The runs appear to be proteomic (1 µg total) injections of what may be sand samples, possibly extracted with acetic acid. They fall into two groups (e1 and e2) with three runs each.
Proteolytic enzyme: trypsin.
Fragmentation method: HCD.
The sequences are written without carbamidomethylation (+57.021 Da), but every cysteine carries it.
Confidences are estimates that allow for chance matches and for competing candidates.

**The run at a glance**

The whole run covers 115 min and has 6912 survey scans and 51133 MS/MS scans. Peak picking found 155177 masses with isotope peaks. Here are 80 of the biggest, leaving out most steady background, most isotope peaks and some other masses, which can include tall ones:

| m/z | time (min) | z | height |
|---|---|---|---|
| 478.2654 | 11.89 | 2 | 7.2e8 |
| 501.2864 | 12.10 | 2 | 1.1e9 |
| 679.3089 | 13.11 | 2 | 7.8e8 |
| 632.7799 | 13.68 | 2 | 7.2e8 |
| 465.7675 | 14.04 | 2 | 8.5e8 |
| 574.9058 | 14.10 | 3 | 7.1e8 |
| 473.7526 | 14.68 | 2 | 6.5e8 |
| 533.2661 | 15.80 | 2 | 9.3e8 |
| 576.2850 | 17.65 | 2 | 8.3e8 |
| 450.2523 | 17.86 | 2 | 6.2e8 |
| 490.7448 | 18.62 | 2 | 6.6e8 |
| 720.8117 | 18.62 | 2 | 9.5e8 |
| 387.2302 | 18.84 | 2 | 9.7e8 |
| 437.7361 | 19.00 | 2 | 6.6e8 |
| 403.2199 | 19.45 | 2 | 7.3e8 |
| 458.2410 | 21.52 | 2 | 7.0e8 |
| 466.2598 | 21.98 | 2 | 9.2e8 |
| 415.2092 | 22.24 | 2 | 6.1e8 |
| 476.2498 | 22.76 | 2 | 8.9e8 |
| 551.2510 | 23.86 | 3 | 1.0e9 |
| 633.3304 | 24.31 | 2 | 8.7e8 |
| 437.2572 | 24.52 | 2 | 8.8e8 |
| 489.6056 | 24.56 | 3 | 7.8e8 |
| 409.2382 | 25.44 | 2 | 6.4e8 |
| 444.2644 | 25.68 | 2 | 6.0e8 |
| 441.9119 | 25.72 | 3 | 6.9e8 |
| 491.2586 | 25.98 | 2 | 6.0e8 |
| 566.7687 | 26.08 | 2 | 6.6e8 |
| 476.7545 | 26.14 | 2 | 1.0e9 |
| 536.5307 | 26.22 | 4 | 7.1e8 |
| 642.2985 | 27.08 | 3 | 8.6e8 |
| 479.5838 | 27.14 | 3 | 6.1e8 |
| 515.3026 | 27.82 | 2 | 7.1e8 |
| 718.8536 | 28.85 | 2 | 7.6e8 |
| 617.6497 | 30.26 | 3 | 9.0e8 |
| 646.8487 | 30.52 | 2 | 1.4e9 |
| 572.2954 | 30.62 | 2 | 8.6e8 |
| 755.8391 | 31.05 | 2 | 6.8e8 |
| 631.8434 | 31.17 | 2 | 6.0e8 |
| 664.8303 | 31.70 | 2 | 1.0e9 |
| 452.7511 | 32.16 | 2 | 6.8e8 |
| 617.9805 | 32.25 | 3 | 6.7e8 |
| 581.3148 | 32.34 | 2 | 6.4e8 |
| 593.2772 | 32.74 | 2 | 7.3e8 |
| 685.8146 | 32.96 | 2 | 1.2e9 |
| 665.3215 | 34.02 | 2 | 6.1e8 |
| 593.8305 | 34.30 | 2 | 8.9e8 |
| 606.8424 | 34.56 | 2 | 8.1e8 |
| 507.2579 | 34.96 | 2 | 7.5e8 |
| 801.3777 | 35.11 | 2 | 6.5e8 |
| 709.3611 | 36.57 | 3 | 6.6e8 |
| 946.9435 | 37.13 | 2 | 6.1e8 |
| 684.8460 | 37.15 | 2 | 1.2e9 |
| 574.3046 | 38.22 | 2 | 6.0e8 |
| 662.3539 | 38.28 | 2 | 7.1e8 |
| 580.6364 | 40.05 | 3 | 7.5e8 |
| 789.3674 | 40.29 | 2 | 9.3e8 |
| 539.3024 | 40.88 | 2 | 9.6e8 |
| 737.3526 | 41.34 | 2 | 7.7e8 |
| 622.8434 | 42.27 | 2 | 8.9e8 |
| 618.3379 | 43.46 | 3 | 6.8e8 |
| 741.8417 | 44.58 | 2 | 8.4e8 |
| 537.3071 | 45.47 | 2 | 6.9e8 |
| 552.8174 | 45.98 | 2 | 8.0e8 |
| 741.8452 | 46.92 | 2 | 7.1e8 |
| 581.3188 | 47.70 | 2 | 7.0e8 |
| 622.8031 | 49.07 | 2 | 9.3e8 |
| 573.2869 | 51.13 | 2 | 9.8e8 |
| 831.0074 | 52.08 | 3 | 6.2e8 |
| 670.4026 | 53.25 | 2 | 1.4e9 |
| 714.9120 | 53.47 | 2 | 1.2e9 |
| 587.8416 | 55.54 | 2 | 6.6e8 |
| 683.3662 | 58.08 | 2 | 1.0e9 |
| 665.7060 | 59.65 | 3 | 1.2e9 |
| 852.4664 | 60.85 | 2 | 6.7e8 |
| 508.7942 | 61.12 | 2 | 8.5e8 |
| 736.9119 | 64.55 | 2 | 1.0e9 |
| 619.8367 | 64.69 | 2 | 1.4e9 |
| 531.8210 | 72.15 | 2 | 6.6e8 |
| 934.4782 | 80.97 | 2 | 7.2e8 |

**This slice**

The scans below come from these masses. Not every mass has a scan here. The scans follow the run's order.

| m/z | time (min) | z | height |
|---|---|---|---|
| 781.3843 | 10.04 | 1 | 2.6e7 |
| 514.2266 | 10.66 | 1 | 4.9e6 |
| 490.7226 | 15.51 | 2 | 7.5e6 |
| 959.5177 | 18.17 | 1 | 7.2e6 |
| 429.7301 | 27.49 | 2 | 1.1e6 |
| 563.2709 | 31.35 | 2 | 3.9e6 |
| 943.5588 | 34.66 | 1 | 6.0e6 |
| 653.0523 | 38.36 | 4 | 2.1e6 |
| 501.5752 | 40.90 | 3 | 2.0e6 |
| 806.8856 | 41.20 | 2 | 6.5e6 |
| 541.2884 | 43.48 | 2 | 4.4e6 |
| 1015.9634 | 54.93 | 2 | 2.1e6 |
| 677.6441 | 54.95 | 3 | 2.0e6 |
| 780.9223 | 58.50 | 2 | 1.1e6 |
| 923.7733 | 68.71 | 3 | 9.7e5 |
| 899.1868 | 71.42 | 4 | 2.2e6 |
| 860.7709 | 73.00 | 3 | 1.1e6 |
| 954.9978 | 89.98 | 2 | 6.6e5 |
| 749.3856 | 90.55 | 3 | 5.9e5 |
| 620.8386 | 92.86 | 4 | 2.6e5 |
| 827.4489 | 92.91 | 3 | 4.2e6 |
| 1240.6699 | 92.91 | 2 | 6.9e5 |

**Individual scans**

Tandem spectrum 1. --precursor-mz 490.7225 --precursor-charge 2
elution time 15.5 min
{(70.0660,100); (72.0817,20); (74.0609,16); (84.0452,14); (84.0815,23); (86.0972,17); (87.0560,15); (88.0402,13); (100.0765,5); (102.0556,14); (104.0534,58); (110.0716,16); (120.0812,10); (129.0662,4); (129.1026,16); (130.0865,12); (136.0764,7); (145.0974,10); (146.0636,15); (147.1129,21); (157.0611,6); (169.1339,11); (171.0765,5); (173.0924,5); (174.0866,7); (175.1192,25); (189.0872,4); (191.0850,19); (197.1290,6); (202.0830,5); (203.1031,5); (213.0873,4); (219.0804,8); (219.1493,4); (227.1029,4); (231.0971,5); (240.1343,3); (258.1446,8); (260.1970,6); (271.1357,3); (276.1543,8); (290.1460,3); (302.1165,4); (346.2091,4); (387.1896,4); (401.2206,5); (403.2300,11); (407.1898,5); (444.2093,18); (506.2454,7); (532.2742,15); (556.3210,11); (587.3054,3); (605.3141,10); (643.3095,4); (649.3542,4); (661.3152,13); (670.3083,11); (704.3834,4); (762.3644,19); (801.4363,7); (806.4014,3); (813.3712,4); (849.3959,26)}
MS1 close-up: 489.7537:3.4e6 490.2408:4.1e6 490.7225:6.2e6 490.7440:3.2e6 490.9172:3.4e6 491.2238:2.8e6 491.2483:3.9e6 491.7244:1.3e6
Fragment assignments:
104.0534 imm. M
849.3959 y7
175.1192 y1
762.3644 y6
191.0850 a2
86.0972 imm. L/I
74.0609 imm. T
532.2742 y4
102.0556 imm. E
84.0452 imm. E-H2O
88.0402 imm. D
661.3152 y5
403.2300 y3
219.0804 b2
643.3095 y5-H2O
302.1165 b3-H2O
290.1460 y2
Peptide call: MSTEEIDR
Estimated probability: 99%

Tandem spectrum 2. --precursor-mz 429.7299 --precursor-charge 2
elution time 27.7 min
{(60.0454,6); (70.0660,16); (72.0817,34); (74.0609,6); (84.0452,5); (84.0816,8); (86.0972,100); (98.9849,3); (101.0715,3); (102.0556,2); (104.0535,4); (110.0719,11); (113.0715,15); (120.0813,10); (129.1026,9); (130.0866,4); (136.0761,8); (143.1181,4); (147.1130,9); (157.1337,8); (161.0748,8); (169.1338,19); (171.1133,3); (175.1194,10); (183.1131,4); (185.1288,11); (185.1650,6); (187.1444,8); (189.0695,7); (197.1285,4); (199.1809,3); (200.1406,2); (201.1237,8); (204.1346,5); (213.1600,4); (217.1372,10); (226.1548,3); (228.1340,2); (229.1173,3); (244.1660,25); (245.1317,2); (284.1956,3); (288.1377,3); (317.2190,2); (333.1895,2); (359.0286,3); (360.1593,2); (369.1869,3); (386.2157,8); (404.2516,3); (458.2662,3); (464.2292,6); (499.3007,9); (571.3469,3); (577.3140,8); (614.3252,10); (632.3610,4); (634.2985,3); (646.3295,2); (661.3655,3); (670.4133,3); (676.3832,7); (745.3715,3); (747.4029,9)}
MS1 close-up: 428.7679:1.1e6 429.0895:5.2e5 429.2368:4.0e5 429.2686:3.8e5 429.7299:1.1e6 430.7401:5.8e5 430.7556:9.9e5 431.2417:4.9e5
Fragment assignments:
86.0972 imm. L/I
70.0660 imm. P
217.1372 a2
614.3252 y5
175.1194 y1
499.3007 y4
386.2157 y3
104.0535 imm. M
745.3715 y6
369.1869 y3-NH3
245.1317 b2
360.1593 b3
Peptide call: LMDIPNR
Estimated probability: 98%

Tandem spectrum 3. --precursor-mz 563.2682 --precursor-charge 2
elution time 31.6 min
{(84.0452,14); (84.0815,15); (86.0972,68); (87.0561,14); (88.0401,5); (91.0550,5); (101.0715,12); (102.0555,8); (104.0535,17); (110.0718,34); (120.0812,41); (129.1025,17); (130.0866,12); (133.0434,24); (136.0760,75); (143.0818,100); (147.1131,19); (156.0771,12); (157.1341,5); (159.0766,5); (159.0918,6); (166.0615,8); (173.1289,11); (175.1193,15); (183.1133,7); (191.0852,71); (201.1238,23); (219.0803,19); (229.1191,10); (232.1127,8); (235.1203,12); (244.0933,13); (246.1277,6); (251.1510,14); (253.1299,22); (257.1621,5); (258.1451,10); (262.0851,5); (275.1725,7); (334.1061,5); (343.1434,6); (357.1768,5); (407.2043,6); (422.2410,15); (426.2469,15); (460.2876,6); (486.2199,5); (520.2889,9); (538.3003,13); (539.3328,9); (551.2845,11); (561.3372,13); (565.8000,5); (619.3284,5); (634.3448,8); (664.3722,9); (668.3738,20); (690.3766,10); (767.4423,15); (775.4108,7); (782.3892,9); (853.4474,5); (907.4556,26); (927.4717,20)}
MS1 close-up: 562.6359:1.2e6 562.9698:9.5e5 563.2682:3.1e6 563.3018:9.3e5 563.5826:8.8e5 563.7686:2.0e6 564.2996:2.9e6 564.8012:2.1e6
Fragment assignments:
191.0852 a2
86.0972 imm. L/I
120.0812 imm. F
907.4556 y7
147.1131 y1
219.0803 b2
104.0535 imm. M
129.1025 y1-H2O
84.0815 imm. K-NH3
422.2410 y3
84.0452 imm. E-H2O
101.0715 imm. Q
130.0866 y1-NH3
551.2845 y4
258.1451 y2-NH3
664.3722 y5
102.0555 imm. E
275.1725 y2
486.2199 internal DQIE
334.1061 b3
357.1768 internal DQI
88.0401 imm. D
257.1621 y2-H2O
Peptide call: SMDQIEFQK
Estimated probability: 90%

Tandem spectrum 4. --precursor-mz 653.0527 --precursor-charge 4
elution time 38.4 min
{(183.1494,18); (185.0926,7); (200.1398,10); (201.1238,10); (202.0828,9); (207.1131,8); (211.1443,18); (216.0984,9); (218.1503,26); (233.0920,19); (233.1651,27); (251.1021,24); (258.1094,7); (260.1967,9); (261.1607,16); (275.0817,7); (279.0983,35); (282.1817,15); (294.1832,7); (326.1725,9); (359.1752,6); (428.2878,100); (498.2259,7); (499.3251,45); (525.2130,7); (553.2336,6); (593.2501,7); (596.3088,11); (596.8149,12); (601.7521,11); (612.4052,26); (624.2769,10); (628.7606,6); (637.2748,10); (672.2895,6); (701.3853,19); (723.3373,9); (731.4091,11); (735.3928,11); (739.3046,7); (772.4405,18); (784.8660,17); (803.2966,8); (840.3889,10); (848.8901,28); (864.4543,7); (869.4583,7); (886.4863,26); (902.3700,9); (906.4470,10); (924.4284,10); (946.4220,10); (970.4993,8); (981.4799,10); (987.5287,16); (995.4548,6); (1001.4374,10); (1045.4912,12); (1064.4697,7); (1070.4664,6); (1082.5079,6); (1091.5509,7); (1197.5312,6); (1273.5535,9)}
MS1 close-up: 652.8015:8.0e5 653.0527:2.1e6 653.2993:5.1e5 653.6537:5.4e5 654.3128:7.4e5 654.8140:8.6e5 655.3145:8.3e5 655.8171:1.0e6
Fragment assignments:
428.2878 y4
499.3251 y5
279.0983 b2
886.4863 y8
612.4052 y6
218.1503 y2
251.1021 a2
772.4405 y7
211.1443 internal PL
183.1494 internal PL-CO
987.5287 y9
282.1817 internal LAP
601.7521 b11^2
200.1398 y2-H2O
201.1238 y2-NH3
1001.4374 b9
637.2748 b12^2
202.0828 internal SN
216.0984 internal TN
1273.5535 b12
902.3700 b8
803.2966 b7
970.4993 y9-NH3
593.2501 b11-NH3^2
275.0817 internal NC
869.4583 y8-NH3
1070.4664 b10-H2O
672.2895 b13-NH3^2
628.7606 b12-NH3^2
Peptide call: YDASNDHVVSNASCTTNCLAPLAK as its M+1 isotope
Estimated probability: 99%

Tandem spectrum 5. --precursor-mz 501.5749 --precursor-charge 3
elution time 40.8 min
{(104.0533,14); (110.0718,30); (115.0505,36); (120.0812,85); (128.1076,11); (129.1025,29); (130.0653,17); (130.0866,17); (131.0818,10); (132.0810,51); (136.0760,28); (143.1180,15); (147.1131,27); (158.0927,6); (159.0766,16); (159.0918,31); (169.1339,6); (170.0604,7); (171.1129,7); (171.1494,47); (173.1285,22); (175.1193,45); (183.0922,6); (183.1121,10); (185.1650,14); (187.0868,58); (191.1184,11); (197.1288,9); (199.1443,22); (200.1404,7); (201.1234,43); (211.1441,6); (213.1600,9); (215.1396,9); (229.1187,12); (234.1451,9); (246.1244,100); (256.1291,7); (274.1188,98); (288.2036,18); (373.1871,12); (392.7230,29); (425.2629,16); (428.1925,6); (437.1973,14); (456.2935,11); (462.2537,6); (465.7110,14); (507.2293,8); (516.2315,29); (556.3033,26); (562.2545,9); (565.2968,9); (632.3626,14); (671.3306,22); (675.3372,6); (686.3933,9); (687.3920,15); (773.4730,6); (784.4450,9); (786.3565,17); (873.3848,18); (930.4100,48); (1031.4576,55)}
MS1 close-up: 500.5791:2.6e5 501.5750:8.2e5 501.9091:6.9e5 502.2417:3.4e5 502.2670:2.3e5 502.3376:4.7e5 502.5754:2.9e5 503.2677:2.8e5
Fragment assignments:
246.1244 a2
274.1188 b2
1031.4576 y9
930.4100 y8
171.1494 internal VV-CO
175.1193 y1
201.1234 internal VT
159.0918 imm. W
110.0718 imm. H
516.2315 y9^2
556.3033 y4
173.1285 internal VT-CO
199.1443 internal VV
671.3306 y5
288.2036 y2
873.3848 y7
786.3565 y6
159.0766 internal TG
425.2629 y3
437.1973 y7^2
104.0533 imm. M
465.7110 y8^2
373.1871 b3
183.1121 internal VT-H2O
131.0818 internal TG-CO
507.2293 y9-H2O^2
158.0927 y1-NH3
428.1925 y7-H2O^2
Peptide call: SWVVTGSDDMHIR
Estimated probability: 99%

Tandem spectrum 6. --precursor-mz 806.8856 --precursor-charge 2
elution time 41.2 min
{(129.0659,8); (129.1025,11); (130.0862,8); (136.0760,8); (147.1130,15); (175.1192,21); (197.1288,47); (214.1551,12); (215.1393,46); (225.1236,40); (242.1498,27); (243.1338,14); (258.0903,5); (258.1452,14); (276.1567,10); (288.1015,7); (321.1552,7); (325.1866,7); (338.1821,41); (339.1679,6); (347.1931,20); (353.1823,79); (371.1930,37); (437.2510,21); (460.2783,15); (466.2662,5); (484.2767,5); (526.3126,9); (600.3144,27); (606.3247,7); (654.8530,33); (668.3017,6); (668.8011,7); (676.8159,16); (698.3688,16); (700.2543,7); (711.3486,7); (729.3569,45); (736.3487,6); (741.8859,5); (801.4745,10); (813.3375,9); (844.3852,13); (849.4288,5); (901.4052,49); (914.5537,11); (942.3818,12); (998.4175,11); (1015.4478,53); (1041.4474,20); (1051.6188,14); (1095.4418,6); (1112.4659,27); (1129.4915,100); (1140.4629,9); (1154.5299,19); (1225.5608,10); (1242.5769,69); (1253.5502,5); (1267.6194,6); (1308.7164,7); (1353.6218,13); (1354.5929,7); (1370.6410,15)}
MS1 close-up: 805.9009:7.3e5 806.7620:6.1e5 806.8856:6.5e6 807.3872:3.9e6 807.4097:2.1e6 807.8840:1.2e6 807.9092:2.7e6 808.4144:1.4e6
Fragment assignments:
1129.4915 y9
353.1823 b3-H2O
1242.5769 y10
1015.4478 y8
901.4052 y7
215.1393 a2
729.3569 y5
338.1821 y2
225.1236 b2-H2O
371.1930 b3
242.1498 internal LQ
1112.4659 y9-NH3
600.3144 y4
437.2510 y3
175.1192 y1
676.8159 y11-H2O^2
1370.6410 y11
243.1338 b2
844.3852 y6
214.1551 internal LQ-CO
998.4175 y8-NH3
136.0760 imm. Y
711.3486 y5-H2O
321.1552 y2-NH3
484.2767 b4
466.2662 b4-H2O
Peptide call: ELQLNNGDEYVYR
Estimated probability: 99%

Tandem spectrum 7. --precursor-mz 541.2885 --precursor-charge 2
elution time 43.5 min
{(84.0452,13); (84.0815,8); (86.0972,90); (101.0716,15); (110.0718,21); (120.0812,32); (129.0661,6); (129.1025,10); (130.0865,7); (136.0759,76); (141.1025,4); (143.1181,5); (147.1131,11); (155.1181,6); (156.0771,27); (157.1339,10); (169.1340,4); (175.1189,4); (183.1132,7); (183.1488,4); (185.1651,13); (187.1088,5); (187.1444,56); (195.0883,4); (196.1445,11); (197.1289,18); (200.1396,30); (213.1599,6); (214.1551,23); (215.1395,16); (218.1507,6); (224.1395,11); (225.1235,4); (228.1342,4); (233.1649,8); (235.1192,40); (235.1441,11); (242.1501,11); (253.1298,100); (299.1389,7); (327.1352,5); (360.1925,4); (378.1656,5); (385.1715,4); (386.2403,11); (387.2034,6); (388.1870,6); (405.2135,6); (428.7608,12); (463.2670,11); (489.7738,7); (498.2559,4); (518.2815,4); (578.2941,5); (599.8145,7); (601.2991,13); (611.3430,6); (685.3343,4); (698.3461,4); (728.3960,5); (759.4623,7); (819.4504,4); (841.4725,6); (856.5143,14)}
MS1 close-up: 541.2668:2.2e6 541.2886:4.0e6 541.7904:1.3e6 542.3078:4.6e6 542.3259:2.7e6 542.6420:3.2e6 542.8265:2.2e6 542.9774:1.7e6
Fragment assignments:
253.1298 y2
86.0972 imm. L/I
136.0759 imm. Y
235.1192 y2-H2O
156.0771 y1
214.1551 a2
110.0718 imm. H
101.0716 a1
84.0452 imm. Q-NH3
601.2991 b5-H2O
224.1395 b2-H2O
463.2670 y4
242.1501 b2
388.1870 b3-NH3
387.2034 b3-H2O
405.2135 b3
378.1656 internal YVD
578.2941 y5
698.3461 b6-H2O
225.1235 b2-NH3
Peptide call: QLYVDPIPH
Estimated probability: 99%

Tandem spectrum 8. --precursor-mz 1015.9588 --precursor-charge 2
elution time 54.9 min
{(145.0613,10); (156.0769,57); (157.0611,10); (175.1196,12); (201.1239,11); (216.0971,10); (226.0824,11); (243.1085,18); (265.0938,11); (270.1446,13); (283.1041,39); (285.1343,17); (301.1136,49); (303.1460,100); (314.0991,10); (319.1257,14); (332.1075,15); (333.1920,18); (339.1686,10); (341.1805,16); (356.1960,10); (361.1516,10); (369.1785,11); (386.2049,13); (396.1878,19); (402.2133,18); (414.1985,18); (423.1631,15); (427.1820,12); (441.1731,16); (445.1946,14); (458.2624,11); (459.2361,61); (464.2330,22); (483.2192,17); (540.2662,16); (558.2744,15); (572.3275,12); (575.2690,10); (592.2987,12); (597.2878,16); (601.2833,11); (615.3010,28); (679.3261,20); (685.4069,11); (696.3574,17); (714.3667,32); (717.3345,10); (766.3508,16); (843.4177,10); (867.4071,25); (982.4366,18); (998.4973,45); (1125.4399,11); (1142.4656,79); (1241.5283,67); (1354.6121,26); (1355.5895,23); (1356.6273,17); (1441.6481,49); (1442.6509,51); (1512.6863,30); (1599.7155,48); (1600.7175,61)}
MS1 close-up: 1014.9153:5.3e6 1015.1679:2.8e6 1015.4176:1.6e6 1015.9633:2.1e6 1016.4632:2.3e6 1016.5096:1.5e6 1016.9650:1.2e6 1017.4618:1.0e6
Fragment assignments:
1142.4656 y9
1241.5283 y10
1600.7175 y14 isotope
1442.6509 y12 isotope
301.1136 b4-H2O
1441.6481 y12
1599.7155 y14
1512.6863 y13
1354.6121 y11
867.4071 y7
464.2330 y3
679.3261 y5
414.1985 b5-H2O
982.4366 y8
333.1920 y2
766.3508 y6
319.1257 b4
592.2987 y4
1125.4399 y9-NH3
145.0613 b2
575.2690 y4-NH3
Peptide call: GSSSISASLVCDTSSQMWK
Estimated probability: 90%

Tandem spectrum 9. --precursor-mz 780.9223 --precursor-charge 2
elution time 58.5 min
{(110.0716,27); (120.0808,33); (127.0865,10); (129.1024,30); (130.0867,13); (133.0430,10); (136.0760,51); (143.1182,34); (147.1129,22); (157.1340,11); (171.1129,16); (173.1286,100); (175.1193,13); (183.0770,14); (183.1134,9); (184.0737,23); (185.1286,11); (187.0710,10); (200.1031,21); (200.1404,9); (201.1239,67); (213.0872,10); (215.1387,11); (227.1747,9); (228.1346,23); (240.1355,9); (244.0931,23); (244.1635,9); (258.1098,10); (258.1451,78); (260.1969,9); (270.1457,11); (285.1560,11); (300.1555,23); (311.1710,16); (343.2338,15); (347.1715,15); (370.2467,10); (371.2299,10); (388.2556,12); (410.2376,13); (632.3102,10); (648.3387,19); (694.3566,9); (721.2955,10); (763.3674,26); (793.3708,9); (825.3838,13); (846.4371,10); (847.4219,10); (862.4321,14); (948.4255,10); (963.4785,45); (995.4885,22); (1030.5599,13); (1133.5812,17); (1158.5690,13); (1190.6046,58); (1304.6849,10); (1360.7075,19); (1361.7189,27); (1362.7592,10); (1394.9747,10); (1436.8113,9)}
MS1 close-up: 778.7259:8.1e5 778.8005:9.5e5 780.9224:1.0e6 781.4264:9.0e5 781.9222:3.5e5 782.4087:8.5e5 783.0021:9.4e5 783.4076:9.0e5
Fragment assignments:
173.1286 a2
258.1451 b3
201.1239 b2
1190.6046 y11
963.4785 y8
143.1182 internal GI-CO
129.1024 y1-H2O
1361.7189 y13 isotope
763.3674 y6
228.1346 internal GIG
147.1129 y1
648.3387 y5
1360.7075 y13
1133.5812 y10
171.1129 internal GI
343.2338 a4
862.4321 y7
130.0867 y1-NH3
410.2376 b5-H2O
388.2556 y3
285.1560 internal GIGG
215.1387 internal IT
370.2467 y3-H2O
258.1098 internal EQ
371.2299 b4
183.1134 b2-H2O
260.1969 y2
240.1355 b3-H2O
Peptide call: TVGIGGITVDMEQIK
Estimated probability: 99%

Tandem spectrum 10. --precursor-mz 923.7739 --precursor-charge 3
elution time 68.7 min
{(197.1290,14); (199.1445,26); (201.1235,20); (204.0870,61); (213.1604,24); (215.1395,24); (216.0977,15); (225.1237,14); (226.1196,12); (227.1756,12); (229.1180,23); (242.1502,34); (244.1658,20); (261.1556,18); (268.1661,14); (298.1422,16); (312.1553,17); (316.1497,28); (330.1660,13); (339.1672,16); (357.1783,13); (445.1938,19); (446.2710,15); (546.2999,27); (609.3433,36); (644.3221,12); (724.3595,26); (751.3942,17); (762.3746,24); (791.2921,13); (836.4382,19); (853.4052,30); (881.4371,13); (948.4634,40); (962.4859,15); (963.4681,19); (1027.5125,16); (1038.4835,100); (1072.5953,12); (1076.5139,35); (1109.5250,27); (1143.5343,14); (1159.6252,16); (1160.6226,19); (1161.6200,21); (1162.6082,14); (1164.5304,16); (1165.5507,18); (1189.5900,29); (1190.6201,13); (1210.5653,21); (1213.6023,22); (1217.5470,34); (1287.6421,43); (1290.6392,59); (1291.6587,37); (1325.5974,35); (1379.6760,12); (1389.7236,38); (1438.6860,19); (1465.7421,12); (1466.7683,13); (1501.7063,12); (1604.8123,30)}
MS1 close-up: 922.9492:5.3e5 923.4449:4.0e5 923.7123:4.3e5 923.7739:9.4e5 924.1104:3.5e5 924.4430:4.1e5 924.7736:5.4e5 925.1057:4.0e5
Fragment assignments:
1038.4835 y9
609.3433 y5
1325.5974 y12
1217.5470 b11
853.4052 y7
316.1497 internal SID
1109.5250 y10
724.3595 y6
199.1445 b2
1210.5653 y11
963.4681 y8-H2O
1438.6860 y13
312.1553 internal LDT-H2O
298.1422 internal SID-H2O
446.2710 y4
330.1660 internal LDT
881.4371 y16-H2O^2
Peptide call: VVLDGEECSIDILDTAGQEDYSAIR as its M+1 isotope
Estimated probability: 90%

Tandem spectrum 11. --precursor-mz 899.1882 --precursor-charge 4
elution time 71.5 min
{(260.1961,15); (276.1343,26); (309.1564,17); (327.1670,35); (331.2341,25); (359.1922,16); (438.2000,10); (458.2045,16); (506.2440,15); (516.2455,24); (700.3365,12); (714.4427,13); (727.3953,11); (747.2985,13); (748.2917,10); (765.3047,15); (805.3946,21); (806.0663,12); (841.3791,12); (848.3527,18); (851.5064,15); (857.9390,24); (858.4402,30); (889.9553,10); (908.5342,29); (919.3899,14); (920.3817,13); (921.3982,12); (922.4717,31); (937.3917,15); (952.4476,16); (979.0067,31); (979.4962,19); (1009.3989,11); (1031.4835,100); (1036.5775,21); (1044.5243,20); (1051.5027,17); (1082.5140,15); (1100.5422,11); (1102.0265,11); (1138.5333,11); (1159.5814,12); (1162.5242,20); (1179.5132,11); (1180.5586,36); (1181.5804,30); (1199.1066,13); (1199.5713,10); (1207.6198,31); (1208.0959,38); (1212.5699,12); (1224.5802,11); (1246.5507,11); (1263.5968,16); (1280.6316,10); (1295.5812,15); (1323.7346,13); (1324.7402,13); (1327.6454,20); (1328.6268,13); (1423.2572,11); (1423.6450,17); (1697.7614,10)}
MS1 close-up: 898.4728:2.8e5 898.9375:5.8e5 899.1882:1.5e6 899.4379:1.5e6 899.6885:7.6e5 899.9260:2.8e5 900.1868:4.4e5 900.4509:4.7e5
Fragment assignments:
327.1670 internal PTQ
922.4717 y17^2
979.0067 y18^2
1207.6198 y22^2
858.4402 y16^2 isotope
908.5342 y9
331.2341 y3
857.9390 y16^2
1036.5775 y10
805.3946 y22^3
1044.5243 y19^2
848.3527 b8-H2O
309.1564 internal PTQ-H2O
458.2045 internal PTQM
1263.5968 y23-NH3^2
937.3917 b9
260.1961 y2
851.5064 y8
765.3047 b7
919.3899 b9-H2O
1324.7402 y13 isotope
747.2985 b7-H2O
714.4427 y7
1199.1066 y22-NH3^2
1323.7346 y13
700.3365 internal PTQMLE
1179.5132 b11
Peptide call: TTDFDNATALEPTQMLEFDESSIQGHGQVVALK as its M+1 isotope
Estimated probability: 80%
Competing matches: TTDFDNATALEPTQ[Deamidated]MLEFDESSIQGHGQVVALK (confidence 10%)
Either deamidation, or the instrument picked a heavier isotope.

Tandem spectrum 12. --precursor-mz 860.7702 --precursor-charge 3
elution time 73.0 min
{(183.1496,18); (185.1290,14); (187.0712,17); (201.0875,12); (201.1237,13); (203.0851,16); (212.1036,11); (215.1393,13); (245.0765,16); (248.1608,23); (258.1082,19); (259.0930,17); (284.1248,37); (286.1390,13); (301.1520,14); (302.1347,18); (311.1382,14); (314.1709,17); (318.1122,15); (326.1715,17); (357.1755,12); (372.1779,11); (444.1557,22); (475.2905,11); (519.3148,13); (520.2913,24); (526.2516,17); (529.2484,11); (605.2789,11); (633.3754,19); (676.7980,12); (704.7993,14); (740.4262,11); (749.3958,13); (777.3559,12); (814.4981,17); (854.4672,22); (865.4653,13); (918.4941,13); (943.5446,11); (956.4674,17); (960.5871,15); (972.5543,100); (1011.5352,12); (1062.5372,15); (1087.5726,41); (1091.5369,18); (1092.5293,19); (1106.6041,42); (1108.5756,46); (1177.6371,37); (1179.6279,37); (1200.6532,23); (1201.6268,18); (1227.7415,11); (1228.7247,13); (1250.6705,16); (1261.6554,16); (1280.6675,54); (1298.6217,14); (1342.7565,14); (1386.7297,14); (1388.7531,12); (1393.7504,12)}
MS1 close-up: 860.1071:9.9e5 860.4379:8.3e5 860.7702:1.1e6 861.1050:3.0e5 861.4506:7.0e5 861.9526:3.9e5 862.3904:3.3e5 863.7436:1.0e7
Fragment assignments:
326.1715 y5^2
956.4674 b9
314.1709 b3
185.1290 b2
865.4653 y7
Peptide call: LAELNDSVNVQVSTDELTEEFVK as its M+1 isotope
Estimated probability: 30%

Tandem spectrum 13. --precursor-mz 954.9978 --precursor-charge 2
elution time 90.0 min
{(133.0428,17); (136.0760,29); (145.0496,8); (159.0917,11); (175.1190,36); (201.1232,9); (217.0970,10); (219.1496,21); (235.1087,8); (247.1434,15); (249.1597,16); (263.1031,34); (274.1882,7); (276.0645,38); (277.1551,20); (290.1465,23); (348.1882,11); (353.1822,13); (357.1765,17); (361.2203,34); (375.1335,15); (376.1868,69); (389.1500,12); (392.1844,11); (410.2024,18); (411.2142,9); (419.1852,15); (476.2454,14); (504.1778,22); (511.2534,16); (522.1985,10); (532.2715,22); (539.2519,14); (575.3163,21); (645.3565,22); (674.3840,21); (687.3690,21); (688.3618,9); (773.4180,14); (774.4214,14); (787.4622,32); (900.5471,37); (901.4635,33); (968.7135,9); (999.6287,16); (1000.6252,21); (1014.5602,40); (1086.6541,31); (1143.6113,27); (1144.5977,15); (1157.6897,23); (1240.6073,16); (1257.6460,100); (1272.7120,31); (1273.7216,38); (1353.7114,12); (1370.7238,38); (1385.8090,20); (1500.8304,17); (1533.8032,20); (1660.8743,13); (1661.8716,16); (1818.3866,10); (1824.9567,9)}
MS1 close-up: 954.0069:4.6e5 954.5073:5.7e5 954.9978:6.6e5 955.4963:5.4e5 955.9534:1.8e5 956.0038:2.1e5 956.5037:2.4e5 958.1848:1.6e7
Fragment assignments:
1257.6460 y10
376.1868 b3
1014.5602 y8
1370.7238 y11
175.1190 y1
263.1031 b2
136.0760 imm. Y
1143.6113 y9
290.1465 y2
532.2715 y4
645.3565 y5
277.1551 internal LY
1533.8032 y12
357.1765 internal INE
511.2534 a4
1240.6073 y10-NH3
249.1597 internal LY-CO
419.1852 y3
774.4214 y6 isotope
773.4180 y6
539.2519 b4
1353.7114 y11-NH3
392.1844 internal DLY
348.1882 a3
235.1087 a2
Peptide call: FDLYINELQQLLEDR
Estimated probability: 90%
Probably mixed in: FVCDLDASVLLVVDSVR, charge 2, m/z 954.00; its peaks: b2 247.1434, y2 274.1882, y3 361.2203, y4 476.2454, b4 522.1985, y5 575.3163, y6 674.3840, y8 900.5471, y10 1086.6541, y11 1157.6897, y12 1272.7120, y13 1385.8090, y14 1500.8304

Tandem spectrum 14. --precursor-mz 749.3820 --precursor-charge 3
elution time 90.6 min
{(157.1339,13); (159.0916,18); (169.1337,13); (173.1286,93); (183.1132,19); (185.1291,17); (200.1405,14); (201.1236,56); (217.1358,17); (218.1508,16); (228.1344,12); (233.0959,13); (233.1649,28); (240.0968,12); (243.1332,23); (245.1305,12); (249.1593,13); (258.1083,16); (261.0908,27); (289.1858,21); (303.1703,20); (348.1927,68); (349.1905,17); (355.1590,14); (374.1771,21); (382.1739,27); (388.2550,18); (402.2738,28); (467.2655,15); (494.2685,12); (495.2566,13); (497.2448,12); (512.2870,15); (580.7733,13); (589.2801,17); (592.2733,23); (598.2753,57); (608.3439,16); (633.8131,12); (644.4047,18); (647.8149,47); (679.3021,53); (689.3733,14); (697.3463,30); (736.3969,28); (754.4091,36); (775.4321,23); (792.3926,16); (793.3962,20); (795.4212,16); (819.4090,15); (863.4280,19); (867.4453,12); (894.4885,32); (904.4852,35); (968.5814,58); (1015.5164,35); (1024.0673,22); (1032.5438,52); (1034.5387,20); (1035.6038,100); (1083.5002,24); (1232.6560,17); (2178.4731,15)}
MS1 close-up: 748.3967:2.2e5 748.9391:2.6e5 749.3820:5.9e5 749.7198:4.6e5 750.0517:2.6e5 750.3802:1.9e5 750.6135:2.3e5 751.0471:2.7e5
Fragment assignments:
201.1236 y2-NH3
1032.5438 y9
754.4091 b8
904.4852 y8
1015.5164 y9-NH3
736.3969 b8-H2O
402.2738 y4
382.1739 b5-NH3
1083.5002 b11-H2O
775.4321 y7
289.1858 y3
374.1771 internal LEM
644.4047 y6
1232.6560 y11
218.1508 y2
608.3439 b7-NH3
512.2870 b6
200.1405 a2
495.2566 b6-NH3
494.2685 b6-H2O
228.1344 b2
867.4453 b9-H2O
Peptide call: QVGGGLLEMESIQEMLELAAK
Estimated probability: 90%

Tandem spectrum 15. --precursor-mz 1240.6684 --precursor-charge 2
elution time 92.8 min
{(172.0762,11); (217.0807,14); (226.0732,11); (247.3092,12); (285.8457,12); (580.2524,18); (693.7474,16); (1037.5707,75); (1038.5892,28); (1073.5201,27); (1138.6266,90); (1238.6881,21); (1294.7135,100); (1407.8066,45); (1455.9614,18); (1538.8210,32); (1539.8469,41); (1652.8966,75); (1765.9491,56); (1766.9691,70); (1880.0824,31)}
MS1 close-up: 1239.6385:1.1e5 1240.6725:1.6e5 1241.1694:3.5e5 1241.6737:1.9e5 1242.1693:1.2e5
Fragment assignments:
1294.7135 y12
1138.6266 y10
1652.8966 y15
1037.5707 y9
1765.9491 y16
1407.8066 y13
1538.8210 y14
1073.5201 b11
217.0807 internal SE
Peptide call: VGASESALLNMLGVTPFSYGLVVR
Estimated probability: 90%

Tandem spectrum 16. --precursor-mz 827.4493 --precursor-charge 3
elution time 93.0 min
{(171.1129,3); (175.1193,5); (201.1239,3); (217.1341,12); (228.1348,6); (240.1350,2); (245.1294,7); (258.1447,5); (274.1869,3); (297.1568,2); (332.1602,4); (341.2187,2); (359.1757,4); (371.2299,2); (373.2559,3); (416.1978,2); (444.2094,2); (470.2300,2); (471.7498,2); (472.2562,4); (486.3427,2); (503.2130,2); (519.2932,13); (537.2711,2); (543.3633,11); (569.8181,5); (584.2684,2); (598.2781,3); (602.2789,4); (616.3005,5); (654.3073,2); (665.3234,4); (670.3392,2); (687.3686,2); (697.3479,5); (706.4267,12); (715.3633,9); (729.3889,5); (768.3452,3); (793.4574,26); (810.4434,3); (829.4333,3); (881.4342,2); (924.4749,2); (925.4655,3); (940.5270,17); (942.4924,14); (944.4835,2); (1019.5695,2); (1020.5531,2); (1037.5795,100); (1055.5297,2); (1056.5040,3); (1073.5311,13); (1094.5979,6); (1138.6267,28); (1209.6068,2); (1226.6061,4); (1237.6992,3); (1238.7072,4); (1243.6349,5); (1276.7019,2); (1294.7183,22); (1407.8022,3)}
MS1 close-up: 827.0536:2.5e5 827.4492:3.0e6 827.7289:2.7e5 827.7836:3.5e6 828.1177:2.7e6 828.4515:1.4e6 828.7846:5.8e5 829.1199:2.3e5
Same neutral mass as scan 15, at another charge and at about the same time. The peaks in common include that scan's b11, y9, y10, y12 and y13.
Fragment assignments:
1037.5795 y9
1138.6267 y10
793.4574 y7
1294.7183 y12
940.5270 y8
942.4924 b10
519.2932 y9^2
1073.5311 b11
217.1341 internal PF-CO
706.4267 y6
543.3633 y5
715.3633 b8
245.1294 internal PF
228.1348 b3
175.1193 y1
569.8181 y10^2
258.1447 internal GVT
1243.6349 b13
697.3479 b8-H2O
332.1602 internal PFS
359.1757 internal LNM
472.2562 internal LLNM
602.2789 b7
1226.6061 b13-NH3
1238.7072 y11 isotope
925.4655 b10-NH3
1237.6992 y11
1407.8022 y13
1056.5040 b11-NH3
810.4434 b9-H2O
274.1869 y2
171.1129 internal LG
201.1239 internal VT
373.2559 y3
1020.5531 y9-NH3
1055.5297 b11-H2O
416.1978 internal NMLG
297.1568 b4-H2O
687.3686 a8
371.2299 internal LGVT
486.3427 y4
924.4749 b10-H2O
584.2684 b7-H2O
444.2094 b5
1019.5695 y9-H2O
341.2187 internal LLN
1276.7019 y12-H2O
240.1350 internal GVT-H2O
Peptide call: VGASESALLNMLGVTPFSYGLVVR
Estimated probability: 99%

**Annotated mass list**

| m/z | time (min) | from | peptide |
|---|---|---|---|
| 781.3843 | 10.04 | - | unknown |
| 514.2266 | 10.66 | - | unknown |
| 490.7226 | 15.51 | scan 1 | MSTEEIDR |
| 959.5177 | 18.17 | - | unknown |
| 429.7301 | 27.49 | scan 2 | LMDIPNR |
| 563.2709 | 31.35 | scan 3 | SMDQIEFQK |
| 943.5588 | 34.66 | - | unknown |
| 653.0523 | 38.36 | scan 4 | YDASNDHVVSNASCTTNCLAPLAK as its M+1 isotope |
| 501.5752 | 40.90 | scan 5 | SWVVTGSDDMHIR |
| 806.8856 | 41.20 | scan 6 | ELQLNNGDEYVYR |
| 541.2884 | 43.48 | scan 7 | QLYVDPIPH |
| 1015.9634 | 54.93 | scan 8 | GSSSISASLVCDTSSQMWK |
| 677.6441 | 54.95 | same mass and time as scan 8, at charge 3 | GSSSISASLVCDTSSQMWK |
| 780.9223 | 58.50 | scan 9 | TVGIGGITVDMEQIK |
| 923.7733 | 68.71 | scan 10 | VVLDGEECSIDILDTAGQEDYSAIR as its M+1 isotope |
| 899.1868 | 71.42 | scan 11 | TTDFDNATALEPTQMLEFDESSIQGHGQVVALK as its M+1 isotope (uncertain) |
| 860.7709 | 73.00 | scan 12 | LAELNDSVNVQVSTDELTEEFVK as its M+1 isotope (only a guess) |
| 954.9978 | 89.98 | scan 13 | FDLYINELQQLLEDR |
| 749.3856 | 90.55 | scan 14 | QVGGGLLEMESIQEMLELAAK |
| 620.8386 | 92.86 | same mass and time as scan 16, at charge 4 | VGASESALLNMLGVTPFSYGLVVR |
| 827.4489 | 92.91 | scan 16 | VGASESALLNMLGVTPFSYGLVVR |
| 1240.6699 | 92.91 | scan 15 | VGASESALLNMLGVTPFSYGLVVR |